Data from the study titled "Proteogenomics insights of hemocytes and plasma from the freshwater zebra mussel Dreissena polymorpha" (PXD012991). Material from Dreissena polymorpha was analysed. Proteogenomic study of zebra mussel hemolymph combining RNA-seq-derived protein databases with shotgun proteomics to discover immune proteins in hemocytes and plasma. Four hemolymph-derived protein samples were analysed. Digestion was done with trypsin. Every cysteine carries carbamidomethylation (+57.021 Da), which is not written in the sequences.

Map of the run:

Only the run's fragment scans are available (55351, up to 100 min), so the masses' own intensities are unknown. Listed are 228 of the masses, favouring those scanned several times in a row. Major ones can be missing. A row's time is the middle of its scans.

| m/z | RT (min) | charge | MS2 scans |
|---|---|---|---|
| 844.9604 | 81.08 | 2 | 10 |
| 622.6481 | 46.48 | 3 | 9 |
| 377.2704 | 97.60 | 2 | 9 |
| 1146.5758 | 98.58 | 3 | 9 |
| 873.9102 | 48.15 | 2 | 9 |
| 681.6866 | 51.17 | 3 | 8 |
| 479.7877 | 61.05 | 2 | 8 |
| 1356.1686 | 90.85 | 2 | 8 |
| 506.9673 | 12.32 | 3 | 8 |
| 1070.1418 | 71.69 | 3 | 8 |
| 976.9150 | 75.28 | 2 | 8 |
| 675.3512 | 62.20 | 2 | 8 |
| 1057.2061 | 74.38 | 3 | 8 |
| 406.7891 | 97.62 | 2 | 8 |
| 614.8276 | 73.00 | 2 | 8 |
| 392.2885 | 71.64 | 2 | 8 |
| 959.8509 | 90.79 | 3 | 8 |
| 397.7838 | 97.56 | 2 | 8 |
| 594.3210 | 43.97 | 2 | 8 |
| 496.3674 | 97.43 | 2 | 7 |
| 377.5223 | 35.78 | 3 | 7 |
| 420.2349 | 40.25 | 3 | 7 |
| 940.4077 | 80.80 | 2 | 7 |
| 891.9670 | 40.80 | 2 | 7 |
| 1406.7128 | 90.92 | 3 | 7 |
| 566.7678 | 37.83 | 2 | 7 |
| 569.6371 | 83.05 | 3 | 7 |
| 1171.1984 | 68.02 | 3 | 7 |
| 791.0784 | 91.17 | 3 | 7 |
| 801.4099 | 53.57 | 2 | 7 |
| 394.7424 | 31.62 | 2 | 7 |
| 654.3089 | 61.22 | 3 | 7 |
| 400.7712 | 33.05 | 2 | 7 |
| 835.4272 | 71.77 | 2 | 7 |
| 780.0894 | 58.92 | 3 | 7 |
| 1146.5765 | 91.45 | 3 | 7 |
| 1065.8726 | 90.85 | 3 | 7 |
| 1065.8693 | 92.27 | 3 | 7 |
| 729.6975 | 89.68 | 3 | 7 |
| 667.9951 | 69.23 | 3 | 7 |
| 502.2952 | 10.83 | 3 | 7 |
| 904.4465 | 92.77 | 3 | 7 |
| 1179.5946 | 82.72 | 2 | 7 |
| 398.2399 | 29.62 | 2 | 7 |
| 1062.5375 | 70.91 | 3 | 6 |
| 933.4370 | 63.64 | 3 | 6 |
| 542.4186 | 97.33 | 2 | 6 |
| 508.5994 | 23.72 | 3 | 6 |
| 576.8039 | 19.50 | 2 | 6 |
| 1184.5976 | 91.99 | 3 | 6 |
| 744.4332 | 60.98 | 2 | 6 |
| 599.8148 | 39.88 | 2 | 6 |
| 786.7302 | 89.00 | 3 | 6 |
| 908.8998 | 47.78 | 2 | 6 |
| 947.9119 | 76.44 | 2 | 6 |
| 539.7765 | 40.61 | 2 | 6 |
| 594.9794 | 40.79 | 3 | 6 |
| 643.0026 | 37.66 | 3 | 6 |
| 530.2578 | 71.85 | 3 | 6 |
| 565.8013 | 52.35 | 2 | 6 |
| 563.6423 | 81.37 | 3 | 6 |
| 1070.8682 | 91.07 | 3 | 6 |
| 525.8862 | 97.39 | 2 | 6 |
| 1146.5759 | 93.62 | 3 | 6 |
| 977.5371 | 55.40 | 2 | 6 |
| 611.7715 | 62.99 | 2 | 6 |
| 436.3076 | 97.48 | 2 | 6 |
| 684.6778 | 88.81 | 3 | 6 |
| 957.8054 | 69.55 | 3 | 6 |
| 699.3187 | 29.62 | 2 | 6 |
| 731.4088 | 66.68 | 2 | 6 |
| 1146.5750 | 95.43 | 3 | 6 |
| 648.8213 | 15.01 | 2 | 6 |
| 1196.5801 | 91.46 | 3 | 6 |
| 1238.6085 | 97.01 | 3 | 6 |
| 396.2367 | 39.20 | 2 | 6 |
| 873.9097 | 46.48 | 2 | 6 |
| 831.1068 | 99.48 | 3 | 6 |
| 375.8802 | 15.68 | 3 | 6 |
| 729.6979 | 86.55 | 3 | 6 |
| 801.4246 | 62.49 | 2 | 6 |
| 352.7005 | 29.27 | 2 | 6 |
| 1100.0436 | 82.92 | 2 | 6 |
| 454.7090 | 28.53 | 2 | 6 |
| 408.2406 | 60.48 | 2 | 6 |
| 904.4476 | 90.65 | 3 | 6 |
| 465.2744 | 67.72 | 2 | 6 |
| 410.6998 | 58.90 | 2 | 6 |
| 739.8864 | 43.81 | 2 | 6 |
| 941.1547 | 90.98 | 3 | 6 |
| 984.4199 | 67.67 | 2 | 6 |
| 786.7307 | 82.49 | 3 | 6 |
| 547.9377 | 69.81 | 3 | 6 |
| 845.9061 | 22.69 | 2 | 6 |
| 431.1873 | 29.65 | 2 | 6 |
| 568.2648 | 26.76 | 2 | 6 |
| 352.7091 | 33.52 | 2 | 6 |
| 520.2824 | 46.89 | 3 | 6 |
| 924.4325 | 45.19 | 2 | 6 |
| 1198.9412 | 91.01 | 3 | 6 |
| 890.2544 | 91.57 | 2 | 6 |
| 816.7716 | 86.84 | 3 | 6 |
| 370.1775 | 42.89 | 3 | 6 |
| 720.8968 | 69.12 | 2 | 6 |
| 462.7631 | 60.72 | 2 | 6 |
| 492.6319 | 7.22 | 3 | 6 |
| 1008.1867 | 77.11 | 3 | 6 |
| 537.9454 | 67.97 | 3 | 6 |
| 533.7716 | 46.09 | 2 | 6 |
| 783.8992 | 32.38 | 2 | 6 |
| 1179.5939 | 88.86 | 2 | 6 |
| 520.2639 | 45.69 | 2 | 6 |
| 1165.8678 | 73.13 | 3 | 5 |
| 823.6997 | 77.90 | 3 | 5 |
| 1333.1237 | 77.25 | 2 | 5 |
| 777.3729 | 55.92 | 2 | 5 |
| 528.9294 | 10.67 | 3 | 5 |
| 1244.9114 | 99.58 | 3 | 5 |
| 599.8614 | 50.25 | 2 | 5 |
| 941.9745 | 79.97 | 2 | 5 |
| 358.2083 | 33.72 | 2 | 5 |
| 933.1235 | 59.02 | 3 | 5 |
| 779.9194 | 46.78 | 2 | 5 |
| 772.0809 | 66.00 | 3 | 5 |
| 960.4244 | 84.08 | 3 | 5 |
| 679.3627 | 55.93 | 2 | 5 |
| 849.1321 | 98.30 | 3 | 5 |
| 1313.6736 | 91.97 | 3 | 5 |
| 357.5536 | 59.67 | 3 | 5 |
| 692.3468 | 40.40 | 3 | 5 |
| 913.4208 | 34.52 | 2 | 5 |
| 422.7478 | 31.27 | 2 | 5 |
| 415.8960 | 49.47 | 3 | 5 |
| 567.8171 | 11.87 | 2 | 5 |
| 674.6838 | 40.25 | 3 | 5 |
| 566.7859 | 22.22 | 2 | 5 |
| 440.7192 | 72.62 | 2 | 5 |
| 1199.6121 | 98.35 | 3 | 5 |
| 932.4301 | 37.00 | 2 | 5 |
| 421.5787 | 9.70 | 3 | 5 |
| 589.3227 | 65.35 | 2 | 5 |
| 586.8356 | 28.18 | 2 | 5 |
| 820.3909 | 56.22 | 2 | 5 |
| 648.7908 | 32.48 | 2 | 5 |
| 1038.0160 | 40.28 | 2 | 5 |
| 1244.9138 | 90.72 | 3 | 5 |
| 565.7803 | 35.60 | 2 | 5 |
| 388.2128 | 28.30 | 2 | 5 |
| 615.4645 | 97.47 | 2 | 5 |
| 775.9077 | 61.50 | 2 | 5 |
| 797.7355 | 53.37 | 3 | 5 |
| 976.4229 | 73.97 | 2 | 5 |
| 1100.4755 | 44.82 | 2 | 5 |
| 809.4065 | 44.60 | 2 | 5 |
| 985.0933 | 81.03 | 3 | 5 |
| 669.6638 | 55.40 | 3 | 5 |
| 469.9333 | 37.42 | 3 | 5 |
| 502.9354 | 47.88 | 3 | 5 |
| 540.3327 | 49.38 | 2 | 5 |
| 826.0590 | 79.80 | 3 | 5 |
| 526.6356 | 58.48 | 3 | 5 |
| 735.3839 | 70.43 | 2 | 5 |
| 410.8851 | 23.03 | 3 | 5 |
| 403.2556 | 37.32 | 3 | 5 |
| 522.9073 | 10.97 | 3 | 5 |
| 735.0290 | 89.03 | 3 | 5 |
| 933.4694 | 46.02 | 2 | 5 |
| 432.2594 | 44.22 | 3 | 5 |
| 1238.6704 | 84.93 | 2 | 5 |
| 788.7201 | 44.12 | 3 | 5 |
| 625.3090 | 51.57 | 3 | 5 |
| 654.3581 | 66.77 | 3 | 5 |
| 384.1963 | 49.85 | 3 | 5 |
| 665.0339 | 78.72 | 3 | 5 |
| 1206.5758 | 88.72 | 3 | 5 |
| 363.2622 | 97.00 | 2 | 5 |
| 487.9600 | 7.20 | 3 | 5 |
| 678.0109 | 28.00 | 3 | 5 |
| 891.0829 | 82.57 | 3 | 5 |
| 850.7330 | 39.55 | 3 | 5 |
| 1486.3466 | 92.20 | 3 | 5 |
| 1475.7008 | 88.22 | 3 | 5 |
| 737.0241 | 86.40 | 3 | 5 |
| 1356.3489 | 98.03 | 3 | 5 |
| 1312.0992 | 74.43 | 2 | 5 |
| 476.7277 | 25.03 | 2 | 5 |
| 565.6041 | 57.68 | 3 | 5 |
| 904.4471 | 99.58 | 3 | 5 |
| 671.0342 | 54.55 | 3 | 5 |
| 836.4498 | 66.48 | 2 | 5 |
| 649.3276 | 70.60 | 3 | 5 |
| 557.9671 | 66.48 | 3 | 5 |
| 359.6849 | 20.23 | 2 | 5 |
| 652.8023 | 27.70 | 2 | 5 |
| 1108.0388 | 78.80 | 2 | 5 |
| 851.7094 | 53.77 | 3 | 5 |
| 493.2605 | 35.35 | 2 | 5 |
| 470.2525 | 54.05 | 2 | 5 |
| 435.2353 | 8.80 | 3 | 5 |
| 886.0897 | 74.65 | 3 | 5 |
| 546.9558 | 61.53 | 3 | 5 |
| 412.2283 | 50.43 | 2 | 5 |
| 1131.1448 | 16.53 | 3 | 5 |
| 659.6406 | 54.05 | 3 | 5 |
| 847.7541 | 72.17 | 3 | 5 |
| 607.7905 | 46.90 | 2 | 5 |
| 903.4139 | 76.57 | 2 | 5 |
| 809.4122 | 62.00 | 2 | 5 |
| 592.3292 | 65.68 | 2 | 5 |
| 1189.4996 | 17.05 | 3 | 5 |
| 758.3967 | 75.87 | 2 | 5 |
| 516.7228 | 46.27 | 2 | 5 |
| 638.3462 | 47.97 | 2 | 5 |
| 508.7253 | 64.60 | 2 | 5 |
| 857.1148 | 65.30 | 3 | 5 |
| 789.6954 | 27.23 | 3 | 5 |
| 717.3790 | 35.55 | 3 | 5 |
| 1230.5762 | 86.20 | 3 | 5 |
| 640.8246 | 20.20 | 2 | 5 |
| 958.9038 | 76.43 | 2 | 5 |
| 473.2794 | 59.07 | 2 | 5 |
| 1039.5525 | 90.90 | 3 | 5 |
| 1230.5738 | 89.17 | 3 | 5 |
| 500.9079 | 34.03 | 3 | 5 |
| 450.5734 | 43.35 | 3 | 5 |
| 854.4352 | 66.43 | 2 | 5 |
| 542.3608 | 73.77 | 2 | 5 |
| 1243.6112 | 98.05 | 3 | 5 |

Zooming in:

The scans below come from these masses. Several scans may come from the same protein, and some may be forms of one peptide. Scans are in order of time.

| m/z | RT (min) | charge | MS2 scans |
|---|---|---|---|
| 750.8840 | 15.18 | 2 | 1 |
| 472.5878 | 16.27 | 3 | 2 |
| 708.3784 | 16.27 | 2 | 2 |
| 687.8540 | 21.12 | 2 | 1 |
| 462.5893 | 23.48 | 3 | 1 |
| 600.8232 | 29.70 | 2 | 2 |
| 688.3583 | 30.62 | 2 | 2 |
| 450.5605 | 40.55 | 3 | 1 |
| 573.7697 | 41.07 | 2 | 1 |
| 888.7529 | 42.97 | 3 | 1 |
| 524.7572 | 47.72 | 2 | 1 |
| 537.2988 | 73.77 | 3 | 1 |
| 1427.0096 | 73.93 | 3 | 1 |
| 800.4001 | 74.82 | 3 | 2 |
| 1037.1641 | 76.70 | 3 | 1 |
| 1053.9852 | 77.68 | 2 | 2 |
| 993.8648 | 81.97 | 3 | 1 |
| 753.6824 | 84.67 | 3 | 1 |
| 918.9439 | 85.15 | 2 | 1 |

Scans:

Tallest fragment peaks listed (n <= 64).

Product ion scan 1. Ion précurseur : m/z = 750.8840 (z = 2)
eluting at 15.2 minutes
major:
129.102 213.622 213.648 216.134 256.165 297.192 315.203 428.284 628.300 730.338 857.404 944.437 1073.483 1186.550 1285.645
Explained peaks: y5+ 628.300, y7+ 857.404, y8+ 944.437, y9+ 1073.483, y10+ 1186.550, y11+ 1285.645, b2+ 216.134, b3+ 315.203, b4+ 428.284, b3-H2O+ 297.192
Putative peptide: SKVLESTQGHQMR, firm, 99%

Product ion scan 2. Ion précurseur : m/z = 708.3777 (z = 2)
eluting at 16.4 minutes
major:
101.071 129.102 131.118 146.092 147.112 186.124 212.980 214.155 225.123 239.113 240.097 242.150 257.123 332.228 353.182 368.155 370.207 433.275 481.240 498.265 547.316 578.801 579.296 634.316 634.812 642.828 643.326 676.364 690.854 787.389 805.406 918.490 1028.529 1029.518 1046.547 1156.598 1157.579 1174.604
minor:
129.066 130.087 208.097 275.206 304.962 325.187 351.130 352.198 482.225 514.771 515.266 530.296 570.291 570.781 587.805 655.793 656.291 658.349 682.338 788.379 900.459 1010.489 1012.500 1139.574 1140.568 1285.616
Explained peaks: y1+ 147.112, y2+ 275.206, y3+ 332.228, y4+ 433.275, y5+ 547.316, y6+ 676.364, y7+ 805.406, y8+ 918.490, y9+ 1046.547, y10+ 1174.604, y10++ 587.805, b2+ 242.150, b3+ 370.207, b4+ 498.265, y1-H2O+ 129.102, y1-NH3+ 130.087, y5-NH3+ 530.296, y6-H2O+ 658.349, y7-H2O+ 787.389, y7-NH3+ 788.379, y9-H2O+ 1028.529, y9-NH3+ 1029.518, y9-H2O++ 514.771, y9-NH3++ 515.266, y10-H2O+ 1156.598, y10-NH3+ 1157.579, y10-H2O++ 578.801, y10-NH3++ 579.296, y11-H2O++ 642.828, y11-NH3++ 643.326, b2-NH3+ 225.123, b3-H2O+ 352.198, b3-NH3+ 353.182, b4-NH3+ 481.240, a2+ 214.155, internal GK 186.124, internal QQ 257.123, imm Q 101.071
Putative peptide: IQQQLEENTGKK, firm, 99%

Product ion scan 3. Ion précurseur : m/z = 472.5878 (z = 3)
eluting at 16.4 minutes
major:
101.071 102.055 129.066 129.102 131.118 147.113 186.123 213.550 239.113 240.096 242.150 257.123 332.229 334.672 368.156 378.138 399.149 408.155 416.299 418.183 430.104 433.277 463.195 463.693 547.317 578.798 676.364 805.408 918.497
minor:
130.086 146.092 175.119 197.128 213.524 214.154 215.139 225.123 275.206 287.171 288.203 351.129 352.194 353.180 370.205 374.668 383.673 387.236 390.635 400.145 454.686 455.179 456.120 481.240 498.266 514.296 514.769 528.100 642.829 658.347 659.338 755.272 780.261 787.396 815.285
The same neutral mass as scan 2, in a different charge state and at about the same time. The peaks in common include scan 2's y1+, y2+, y3+, y4+, y5+, y6+, y7+ and y8+.
Explained peaks: y1+ 147.113, y2+ 275.206, y3+ 332.229, y4+ 433.277, y5+ 547.317, y6+ 676.364, y7+ 805.408, y8+ 918.497, b2+ 242.150, b3+ 370.205, b4+ 498.266, y1-H2O+ 129.102, y1-NH3+ 130.086, y6-H2O+ 658.347, y6-NH3+ 659.338, y7-H2O+ 787.396, y9-H2O++ 514.769, y10-H2O++ 578.798, y11-H2O++ 642.829, b2-NH3+ 225.123, b3-H2O+ 352.194, b3-NH3+ 353.180, b4-NH3+ 481.240, a2+ 214.154, internal TGK 287.171, imm Q 101.071, imm E 102.055
Putative peptide: IQQQLEENTGKK, firm, 99%

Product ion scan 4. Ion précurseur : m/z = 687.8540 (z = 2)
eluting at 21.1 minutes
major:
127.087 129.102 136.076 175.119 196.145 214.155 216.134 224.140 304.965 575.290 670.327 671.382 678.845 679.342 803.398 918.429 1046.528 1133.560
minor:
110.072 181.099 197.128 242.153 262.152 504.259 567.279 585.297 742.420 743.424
Explained peaks: y1+ 175.119, y2+ 262.152, y4+ 504.259, y5+ 575.290, y7+ 803.398, y8+ 918.429, y9+ 1046.528, y10+ 1133.560, y10++ 567.279, b2+ 242.153, b2-H2O+ 224.140, a2+ 214.155, prec-H2O++ 678.845, prec-NH3++ 679.342, internal SK 216.134
Putative peptide: QLSKDDIANQSR, firm, 99%

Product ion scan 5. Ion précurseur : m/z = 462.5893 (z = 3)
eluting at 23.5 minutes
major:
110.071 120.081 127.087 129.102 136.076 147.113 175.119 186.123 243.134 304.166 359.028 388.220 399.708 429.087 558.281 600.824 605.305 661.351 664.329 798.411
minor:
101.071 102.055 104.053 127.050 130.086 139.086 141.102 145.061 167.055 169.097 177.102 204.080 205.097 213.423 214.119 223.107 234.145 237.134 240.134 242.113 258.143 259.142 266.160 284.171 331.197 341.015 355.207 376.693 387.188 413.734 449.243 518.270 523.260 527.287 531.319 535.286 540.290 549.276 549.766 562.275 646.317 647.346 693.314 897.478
Explained peaks: y1+ 147.113, y6+ 661.351, y7+ 798.411, y7++ 399.708, y8+ 897.478, y8++ 449.243, y10++ 527.287, y11++ 600.824, b2+ 186.123, y1-H2O+ 129.102, y1-NH3+ 130.086, y2-H2O+ 258.143, y3-NH3+ 387.188, b2-NH3+ 169.097, internal FGV 304.166, imm Q 101.071, imm E 102.055, imm H 110.071, imm F 120.081
Putative peptide: GKFGVVHGSIQEK, firm, 99%

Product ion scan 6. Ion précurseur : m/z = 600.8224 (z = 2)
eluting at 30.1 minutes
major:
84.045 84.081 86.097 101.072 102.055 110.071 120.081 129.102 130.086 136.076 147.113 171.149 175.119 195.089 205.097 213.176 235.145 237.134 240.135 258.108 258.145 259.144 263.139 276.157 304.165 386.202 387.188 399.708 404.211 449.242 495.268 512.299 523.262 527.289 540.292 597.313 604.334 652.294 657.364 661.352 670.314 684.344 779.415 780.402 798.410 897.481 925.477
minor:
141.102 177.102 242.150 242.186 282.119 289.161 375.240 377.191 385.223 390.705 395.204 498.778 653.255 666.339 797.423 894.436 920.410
Against scan 5, the neutral mass is about 185.12 Da lighter. Recurring here: that scan's y1+, y6+, y7+, y7++, y8+, y8++ and y10++.
Explained peaks: y1+ 147.113, y2+ 276.157, y3+ 404.211, y5+ 604.334, y6+ 661.352, y7+ 798.410, y7++ 399.708, y8+ 897.481, y8++ 449.242, y9++ 498.778, y10++ 527.289, b2+ 205.097, b3+ 304.165, b5+ 540.292, b6+ 597.313, b7+ 684.344, b8+ 797.423, b9+ 925.477, y1-H2O+ 129.102, y1-NH3+ 130.086, y2-H2O+ 258.145, y3-H2O+ 386.202, y3-NH3+ 387.188, y7-H2O+ 780.402, y7-H2O++ 390.705, b4-H2O+ 385.223, b7-H2O+ 666.339, b8-H2O+ 779.415, a2+ 177.102, a5+ 512.299, internal HG 195.089, internal VH 237.134, internal IQ 242.150, internal QE 258.108, internal HGS 282.119, internal HGSI 395.204, imm E-H2O 84.045, imm K-NH3 84.081, imm L/I 86.097, imm Q 101.072, imm E 102.055, imm H 110.071, imm F 120.081
Putative peptide: FGVVHGSIQEK, firm, 99%

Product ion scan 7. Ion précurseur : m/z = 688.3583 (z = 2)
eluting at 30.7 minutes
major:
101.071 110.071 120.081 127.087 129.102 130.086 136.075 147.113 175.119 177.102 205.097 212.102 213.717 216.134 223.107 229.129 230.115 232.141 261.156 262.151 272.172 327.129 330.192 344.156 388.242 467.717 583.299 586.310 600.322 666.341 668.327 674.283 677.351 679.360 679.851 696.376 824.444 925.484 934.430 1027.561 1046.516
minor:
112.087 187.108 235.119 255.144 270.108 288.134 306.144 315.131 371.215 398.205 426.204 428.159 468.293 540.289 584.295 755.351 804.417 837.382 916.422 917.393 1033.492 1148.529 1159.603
Explained peaks: y1+ 175.119, y2+ 232.141, y3+ 388.242, y5+ 600.322, y10++ 586.310, b2+ 205.097, b3+ 306.144, y3-NH3+ 371.215, y5-NH3+ 583.299, y6-NH3+ 696.376, y7-NH3+ 824.444, y8-NH3+ 925.484, b3-H2O+ 288.134, a2+ 177.102, prec-H2O++ 679.360, prec-NH3++ 679.851, imm Q 101.071, imm R-NH3 112.087, imm F 120.081
Putative peptide: GFTQTQLPDRGR, firm, 99%

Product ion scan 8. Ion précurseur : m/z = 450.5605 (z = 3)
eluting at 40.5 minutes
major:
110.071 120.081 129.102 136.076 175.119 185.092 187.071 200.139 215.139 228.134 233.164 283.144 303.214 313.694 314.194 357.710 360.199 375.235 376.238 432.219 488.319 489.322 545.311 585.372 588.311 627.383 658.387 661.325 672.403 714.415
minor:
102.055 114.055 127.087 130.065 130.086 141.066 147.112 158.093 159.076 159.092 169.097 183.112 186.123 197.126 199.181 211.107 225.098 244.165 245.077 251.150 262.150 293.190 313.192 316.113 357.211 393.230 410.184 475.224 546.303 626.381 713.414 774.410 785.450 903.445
Explained peaks: y1+ 175.119, y2+ 303.214, y4+ 546.303, y5+ 661.325, y6+ 774.410, y7+ 903.445, y1-NH3+ 158.093, a2+ 233.164, internal ADE 316.113, imm E 102.055, imm F 120.081
Putative peptide: FIADELDQDKR, firm, 99%

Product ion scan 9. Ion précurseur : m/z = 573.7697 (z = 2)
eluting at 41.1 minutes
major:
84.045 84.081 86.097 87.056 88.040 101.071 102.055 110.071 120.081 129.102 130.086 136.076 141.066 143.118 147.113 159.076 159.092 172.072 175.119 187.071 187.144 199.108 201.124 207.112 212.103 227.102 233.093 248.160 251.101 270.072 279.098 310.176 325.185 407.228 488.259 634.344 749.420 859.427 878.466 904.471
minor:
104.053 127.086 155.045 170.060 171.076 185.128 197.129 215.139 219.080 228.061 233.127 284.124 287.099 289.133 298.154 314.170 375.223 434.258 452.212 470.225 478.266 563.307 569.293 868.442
Explained peaks: y1+ 147.113, y2+ 248.160, y4+ 434.258, y5+ 563.307, y6+ 634.344, y8+ 868.442, b2+ 279.098, y1-H2O+ 129.102, y1-NH3+ 130.086, a2+ 251.101, imm E-H2O 84.045, imm K-NH3 84.081, imm D 88.040, imm E 102.055, imm F 120.081, imm Y 136.076
Putative peptide: YDSFAESVTK, firm, 99%

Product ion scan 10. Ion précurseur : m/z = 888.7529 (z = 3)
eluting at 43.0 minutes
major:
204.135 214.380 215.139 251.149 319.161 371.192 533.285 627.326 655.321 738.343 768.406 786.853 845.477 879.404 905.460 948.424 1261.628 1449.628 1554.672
Explained peaks: y2+ 204.135, y3+ 319.161, y5+ 533.285, y16++ 879.404, b3+ 371.192, b5+ 655.321, b6+ 768.406, b7+ 905.460, b12+ 1449.628, y15-NH3+ 1554.672, a2+ 215.139, a5+ 627.326, internal HL 251.149
Putative peptide: LEQFHLHWGADDNRGSEHTIDGK at M+2, fair, 75%; else LEQFHLHWGADDN[Deamidated]RGSEHTIDGK at M+1, speculative, 10%

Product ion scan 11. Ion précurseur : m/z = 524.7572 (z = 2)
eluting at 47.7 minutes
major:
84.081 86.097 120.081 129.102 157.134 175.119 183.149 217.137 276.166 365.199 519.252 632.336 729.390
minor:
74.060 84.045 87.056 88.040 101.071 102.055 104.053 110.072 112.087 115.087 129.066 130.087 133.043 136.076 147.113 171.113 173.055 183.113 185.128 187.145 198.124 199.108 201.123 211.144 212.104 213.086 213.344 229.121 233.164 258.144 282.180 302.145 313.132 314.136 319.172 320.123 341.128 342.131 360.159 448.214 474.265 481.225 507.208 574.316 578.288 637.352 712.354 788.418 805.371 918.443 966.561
Explained peaks: y1+ 175.119, y3+ 319.172, y4+ 448.214, y5+ 519.252, y6+ 632.336, y7+ 729.390, y7++ 365.199, b2+ 173.055, b3+ 320.123, y3-NH3+ 302.145, a1+ 88.040, internal IA-CO 157.134, internal PI-CO 183.149, internal IA 185.128, internal PI 211.144, internal PIA 282.180, imm E-H2O 84.045, imm L/I 86.097, imm E 102.055, imm R-NH3 112.087, imm F 120.081
Putative peptide: DGFPIAEGSR, firm, 99%

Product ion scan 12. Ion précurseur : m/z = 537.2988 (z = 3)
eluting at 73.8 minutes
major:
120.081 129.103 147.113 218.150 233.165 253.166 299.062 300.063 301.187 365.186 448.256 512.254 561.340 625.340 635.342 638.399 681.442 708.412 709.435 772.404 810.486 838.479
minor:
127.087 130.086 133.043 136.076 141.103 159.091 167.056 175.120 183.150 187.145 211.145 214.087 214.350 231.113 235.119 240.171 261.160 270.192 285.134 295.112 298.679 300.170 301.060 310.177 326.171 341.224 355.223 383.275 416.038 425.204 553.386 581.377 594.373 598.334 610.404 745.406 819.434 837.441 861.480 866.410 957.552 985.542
Explained peaks: y1+ 147.113, y2+ 218.150, y3+ 365.186, y4+ 512.254, y5+ 625.340, y6+ 772.404, b2+ 270.192, b3+ 383.275, b5+ 581.377, b6+ 638.399, b7+ 709.435, b7++ 355.223, b8+ 838.479, b9+ 985.542, y1-H2O+ 129.103, y1-NH3+ 130.086, y3-CH4SO+ 301.187, y4-CH4SO+ 448.256, y5-CH4SO+ 561.340, y6-CH4SO+ 708.412, b2-NH3+ 253.166, b2-NH3++ 127.087, a5+ 553.386, a6+ 610.404, a7+ 681.442, a8+ 810.486, a9+ 957.552, internal LP-CO 183.150, internal LP 211.145, internal FL-CO 233.165, internal FL 261.160, internal FM[Oxidation] 295.112, imm F 120.081
Putative peptide: LRLPTGAEFLFM[Oxidation]AK, firm, 99%

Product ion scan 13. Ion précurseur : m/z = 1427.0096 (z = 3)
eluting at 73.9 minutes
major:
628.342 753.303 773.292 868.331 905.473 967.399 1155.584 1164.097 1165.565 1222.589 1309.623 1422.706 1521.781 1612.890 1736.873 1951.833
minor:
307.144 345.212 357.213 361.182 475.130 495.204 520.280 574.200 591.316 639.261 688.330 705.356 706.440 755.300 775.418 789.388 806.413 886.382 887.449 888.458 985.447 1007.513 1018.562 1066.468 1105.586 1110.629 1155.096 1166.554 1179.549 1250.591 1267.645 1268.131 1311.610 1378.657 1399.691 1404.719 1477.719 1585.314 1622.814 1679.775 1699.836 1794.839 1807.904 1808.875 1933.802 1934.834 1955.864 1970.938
Explained peaks: none made
Putative peptide: no reliable match

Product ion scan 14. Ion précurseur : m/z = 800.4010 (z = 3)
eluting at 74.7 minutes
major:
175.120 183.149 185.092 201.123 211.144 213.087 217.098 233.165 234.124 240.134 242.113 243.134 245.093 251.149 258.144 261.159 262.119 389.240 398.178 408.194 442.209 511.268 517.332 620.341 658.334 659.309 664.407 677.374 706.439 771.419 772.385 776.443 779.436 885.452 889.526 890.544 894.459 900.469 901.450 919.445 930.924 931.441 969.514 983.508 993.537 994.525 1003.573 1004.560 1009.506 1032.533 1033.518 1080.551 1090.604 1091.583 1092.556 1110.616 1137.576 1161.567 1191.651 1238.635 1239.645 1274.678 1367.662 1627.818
Explained peaks: y3+ 389.240, y4+ 517.332, y5+ 664.407, y6+ 779.436, y7+ 894.459, y8+ 993.537, y9+ 1080.551, y10+ 1137.576, y11+ 1238.635, y12+ 1367.662, y14+ 1627.818, b2+ 262.119, b6+ 772.385, b7+ 919.445, b8+ 1032.533, b9+ 1161.567, y2-H2O+ 258.144, b2-NH3+ 245.093, b7-H2O+ 901.450, a2+ 234.124, internal PYHL 511.268, internal PYHLF 658.334, internal PYHLFI 771.419, y11+ iso1 1239.645
Putative peptide: FNPYHLFIETGSVDDFKIEK, firm, 99%

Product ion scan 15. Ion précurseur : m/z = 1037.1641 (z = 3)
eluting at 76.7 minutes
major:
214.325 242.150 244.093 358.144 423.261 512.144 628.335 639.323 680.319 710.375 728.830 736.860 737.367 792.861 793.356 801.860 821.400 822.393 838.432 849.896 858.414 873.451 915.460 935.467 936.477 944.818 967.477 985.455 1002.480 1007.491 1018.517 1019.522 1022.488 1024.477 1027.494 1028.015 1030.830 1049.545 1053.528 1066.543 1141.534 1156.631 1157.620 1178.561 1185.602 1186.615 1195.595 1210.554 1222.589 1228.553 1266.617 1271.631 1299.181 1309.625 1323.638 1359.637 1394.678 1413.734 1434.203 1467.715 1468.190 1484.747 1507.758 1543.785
Explained peaks: y3+ 423.261, y5+ 639.323, y6+ 710.375, y7+ 838.432, y8+ 967.477, y9+ 1066.543, y10+ 1195.595, y11+ 1266.617, y12+ 1323.638, y13+ 1394.678, y14+ 1507.758, b2+ 244.093, b14++ 801.860, b15++ 858.414, b19++ 1022.488, y7-NH3+ 821.400, y10-NH3+ 1178.561, b10-NH3+ 1141.534, b11-NH3+ 1228.553, b13-NH3++ 728.830, b14-H2O++ 792.861, b14-NH3++ 793.356, b15-NH3++ 849.896, internal LAG 242.150, internal PME 358.144
Putative peptide: QDPSTLIHHESPMELAGAEVEQATDYIK, good, 90%

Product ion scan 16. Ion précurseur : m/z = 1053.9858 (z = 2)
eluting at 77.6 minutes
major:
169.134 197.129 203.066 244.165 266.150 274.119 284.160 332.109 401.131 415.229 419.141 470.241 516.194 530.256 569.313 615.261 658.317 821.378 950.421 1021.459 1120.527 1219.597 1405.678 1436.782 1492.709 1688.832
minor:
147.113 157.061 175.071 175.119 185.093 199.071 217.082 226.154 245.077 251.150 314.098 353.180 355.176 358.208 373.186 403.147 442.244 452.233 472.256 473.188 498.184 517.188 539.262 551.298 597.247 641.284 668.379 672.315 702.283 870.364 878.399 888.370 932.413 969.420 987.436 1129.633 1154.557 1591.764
Explained peaks: y1+ 147.113, y2+ 244.165, y3+ 358.208, y4+ 415.229, y5+ 530.256, y6+ 658.317, y7+ 821.378, y8+ 950.421, y9+ 1021.459, y10+ 1120.527, y11+ 1219.597, y12+ 1405.678, y13+ 1492.709, y14+ 1591.764, y15+ 1688.832, b2+ 203.066, b3+ 332.109, b4+ 419.141, b5+ 516.194, b6+ 615.261, b8+ 888.370, b9+ 987.436, y2-H2O+ 226.154, y6-NH3+ 641.284, y8-H2O+ 932.413, b3-H2O+ 314.098, b4-H2O+ 401.131, b5-H2O+ 498.184, b6-H2O+ 597.247, b8-H2O+ 870.364, a2+ 175.071, internal PV-CO 169.134, internal SP 185.093, internal PV 197.129, internal ES-H2O 199.071, internal ES 217.082, internal DE 245.077, internal SPV-H2O 266.150, internal SW 274.119, internal SPV 284.160, internal VSW-H2O 355.176, internal VSW 373.186, internal PVSW 470.241, internal VSWV 472.256, internal PVSWVV 668.379
Putative peptide: SDESPVSWVVAEYQDGNPK, firm, 99%

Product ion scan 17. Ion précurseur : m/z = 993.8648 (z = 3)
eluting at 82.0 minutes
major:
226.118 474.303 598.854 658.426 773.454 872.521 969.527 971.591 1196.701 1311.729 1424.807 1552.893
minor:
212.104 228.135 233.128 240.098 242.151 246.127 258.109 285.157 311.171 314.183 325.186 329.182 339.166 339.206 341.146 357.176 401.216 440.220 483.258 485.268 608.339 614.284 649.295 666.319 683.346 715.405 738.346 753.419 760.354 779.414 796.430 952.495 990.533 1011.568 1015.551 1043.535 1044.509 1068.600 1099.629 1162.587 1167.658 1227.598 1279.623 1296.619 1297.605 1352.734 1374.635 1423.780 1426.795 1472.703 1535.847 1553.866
Explained peaks: y4+ 474.303, y6+ 658.426, y7+ 773.454, y8+ 872.521, y9+ 971.591, y11+ 1196.701, y11++ 598.854, y12+ 1311.729, y13+ 1424.807, b3+ 314.183, b4+ 401.216, b7+ 683.346, b8+ 796.430, b13+ 1227.598, y14-NH3+ 1535.847, b5-H2O+ 440.220, b7-NH3+ 666.319, b8-NH3+ 779.414, b10-H2O+ 952.495, b14-H2O+ 1296.619, b14-NH3+ 1297.605, internal PQ 226.118, internal QV 228.135, internal EGA-H2O 240.098, internal QI 242.151, internal EGA 258.109, internal QIS-H2O 311.171, internal PQV 325.186, internal QIS 329.182, internal PQI 339.206, internal DPQ 341.146, internal QID 357.176
Putative peptide: AAK[Carbamyl]SGPQISSEGASIQIDPQVVDAISLVR, fair, 80%; else [Carbamyl]-AAKSGPQISSEGASIQIDPQVVDAISLVR, speculative, 10%

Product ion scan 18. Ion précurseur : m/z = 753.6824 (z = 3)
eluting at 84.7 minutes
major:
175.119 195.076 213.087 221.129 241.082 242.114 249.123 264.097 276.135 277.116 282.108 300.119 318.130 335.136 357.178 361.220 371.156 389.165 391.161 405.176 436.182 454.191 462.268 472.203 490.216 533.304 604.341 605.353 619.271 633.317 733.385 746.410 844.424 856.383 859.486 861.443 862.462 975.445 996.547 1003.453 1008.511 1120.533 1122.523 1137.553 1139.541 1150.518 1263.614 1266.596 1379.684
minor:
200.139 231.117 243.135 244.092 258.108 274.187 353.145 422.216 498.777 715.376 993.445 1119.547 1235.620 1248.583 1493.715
Explained peaks: y1+ 175.119, y2+ 274.187, y3+ 361.220, y4+ 462.268, y5+ 533.304, y6+ 604.341, y7+ 733.385, y8+ 861.443, y9+ 1008.511, y10+ 1137.553, y11+ 1266.596, y12+ 1379.684, y13+ 1493.715, b3+ 318.130, b4+ 389.165, b5+ 490.216, b9+ 993.445, y7-H2O+ 715.376, y8-NH3+ 844.424, y8-H2O++ 422.216, y10-H2O+ 1119.547, y10-NH3+ 1120.533, y11-H2O+ 1248.583, b2-H2O+ 213.087, b3-H2O+ 300.119, b4-H2O+ 371.156, b5-H2O+ 472.203, b6-H2O+ 619.271, b9-H2O+ 975.445, internal TF-CO 221.129, internal LE 243.135, internal EN 244.092, internal TF 249.123, internal QE 258.108, internal FQ 276.135, internal FE 277.116, internal ENL 357.178, internal FEN 391.161, internal EFQ 405.176
Putative peptide: [Acetyl]-STSATFENLEEFQEAATSVR, firm, 99%
Likely interfering peptide: RQQDAQEFFLHLLSELER/3 at m/z 753.72, with y5+ 633.317, y6+ 746.410, y7+ 859.486, y8+ 996.547, b8+ 1003.453, b10+ 1263.614

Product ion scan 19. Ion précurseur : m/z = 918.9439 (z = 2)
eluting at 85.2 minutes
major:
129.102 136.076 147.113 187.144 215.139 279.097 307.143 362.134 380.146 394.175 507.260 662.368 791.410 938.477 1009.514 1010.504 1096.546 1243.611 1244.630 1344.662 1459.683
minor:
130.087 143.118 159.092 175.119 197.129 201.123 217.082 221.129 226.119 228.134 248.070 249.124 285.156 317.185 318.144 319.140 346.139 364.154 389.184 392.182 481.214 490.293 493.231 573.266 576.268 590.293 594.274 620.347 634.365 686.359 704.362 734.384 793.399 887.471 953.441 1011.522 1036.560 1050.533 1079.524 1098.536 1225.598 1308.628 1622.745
Explained peaks: y1+ 147.113, y2+ 307.143, y3+ 394.175, y4+ 507.260, y5+ 620.347, y6+ 734.384, y7+ 791.410, y8+ 938.477, y9+ 1009.514, y10+ 1096.546, y11+ 1243.611, y12+ 1344.662, y13+ 1459.683, y14+ 1622.745, b2+ 215.139, b4+ 493.231, b5+ 594.274, y1-H2O+ 129.102, y1-NH3+ 130.087, y10-NH3+ 1079.524, y11-H2O+ 1225.598, b2-H2O+ 197.129, b5-H2O+ 576.268, a2+ 187.144, internal LS 201.123, internal DT 217.082, internal TF-CO 221.129, internal NI 228.134, internal SC 248.070, internal TF 249.124, internal YD 279.097, internal GNI 285.156, internal FGN 319.140, internal YDT-H2O 362.134, internal YDT 380.146, internal LYD 392.182, imm Y 136.076
Putative peptide: TLYDTFSAFGNILSCK, firm, 99%

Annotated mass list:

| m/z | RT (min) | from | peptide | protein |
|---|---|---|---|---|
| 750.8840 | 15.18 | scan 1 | SKVLESTQGHQMR | Coactosin-like protein (A0A9D4J1C8) |
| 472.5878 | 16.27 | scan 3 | IQQQLEENTGKK | Coactosin-like protein (A0A9D4J1C8) |
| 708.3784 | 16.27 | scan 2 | IQQQLEENTGKK | Coactosin-like protein (A0A9D4J1C8) |
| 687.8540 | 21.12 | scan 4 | QLSKDDIANQSR | Bcl-2 Bcl-2 homology region 1-3 domain-containing protein (A0A9D4N3Z9) |
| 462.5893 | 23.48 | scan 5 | GKFGVVHGSIQEK | Coactosin-like protein (A0A9D4J1C8) |
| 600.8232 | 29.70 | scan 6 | FGVVHGSIQEK | Coactosin-like protein (A0A9D4J1C8) |
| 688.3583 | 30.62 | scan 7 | GFTQTQLPDRGR | Coactosin-like protein (A0A9D4J1C8) |
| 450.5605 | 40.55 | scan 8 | FIADELDQDKR | Bcl-2 Bcl-2 homology region 1-3 domain-containing protein (A0A9D4N3Z9) |
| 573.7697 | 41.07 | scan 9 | YDSFAESVTK | Carbonic anhydrase (A0A9D4DYE4) |
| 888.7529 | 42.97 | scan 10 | LEQFHLHWGADDNRGSEHTIDGK at M+2 (uncertain) | Carbonic anhydrase (A0A9D4DYE4) |
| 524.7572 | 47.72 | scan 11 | DGFPIAEGSR | Carbonic anhydrase (A0A9D4DYE4) |
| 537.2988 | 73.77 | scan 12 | LRLPTGAEFLFM[Oxidation]AK | Uncharacterized protein (A0A9D4LF84) |
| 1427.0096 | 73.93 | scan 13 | unassigned | - |
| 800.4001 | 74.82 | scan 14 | FNPYHLFIETGSVDDFKIEK | Coactosin-like protein (A0A9D4J1C8) |
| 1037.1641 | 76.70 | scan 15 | QDPSTLIHHESPMELAGAEVEQATDYIK | Uncharacterized protein (A0A9D4LF84) |
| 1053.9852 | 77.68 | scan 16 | SDESPVSWVVAEYQDGNPK | Coactosin-like protein (A0A9D4J1C8) |
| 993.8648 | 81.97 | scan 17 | AAK[Carbamyl]SGPQISSEGASIQIDPQVVDAISLVR (site uncertain) | Coactosin-like protein (A0A9D4J1C8) |
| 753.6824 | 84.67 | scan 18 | [Acetyl]-STSATFENLEEFQEAATSVR | Coactosin-like protein (A0A9D4J1C8) |
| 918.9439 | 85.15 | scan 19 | TLYDTFSAFGNILSCK | RRM domain-containing protein (A0A9D4DRL5) |

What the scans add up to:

- Scans 1, 2, 3, 5, 6, 7, 14, 16, 17 and 18: 9 peptides of Coactosin-like protein (DPMN_149713, A0A9D4J1C8). These scans cover residues 2-21 and 98-215 of its 323 residues.
- Scans 4 and 8: 2 peptides of Bcl-2 Bcl-2 homology region 1-3 domain-containing protein (DPMN_011455, A0A9D4N3Z9). These scans cover residues 16-27 and 75-85 of its 200 residues.
- Scans 9, 10 and 11: 3 peptides of Carbonic anhydrase (DPMN_170993, A0A9D4DYE4). These scans cover residues 17-26, 90-112 and 127-136 of its 258 residues.
- Scans 12 and 15: 2 peptides of Uncharacterized protein (DPMN_099598, A0A9D4LF84). These scans cover residues 13-40 and 47-60 of its 79 residues.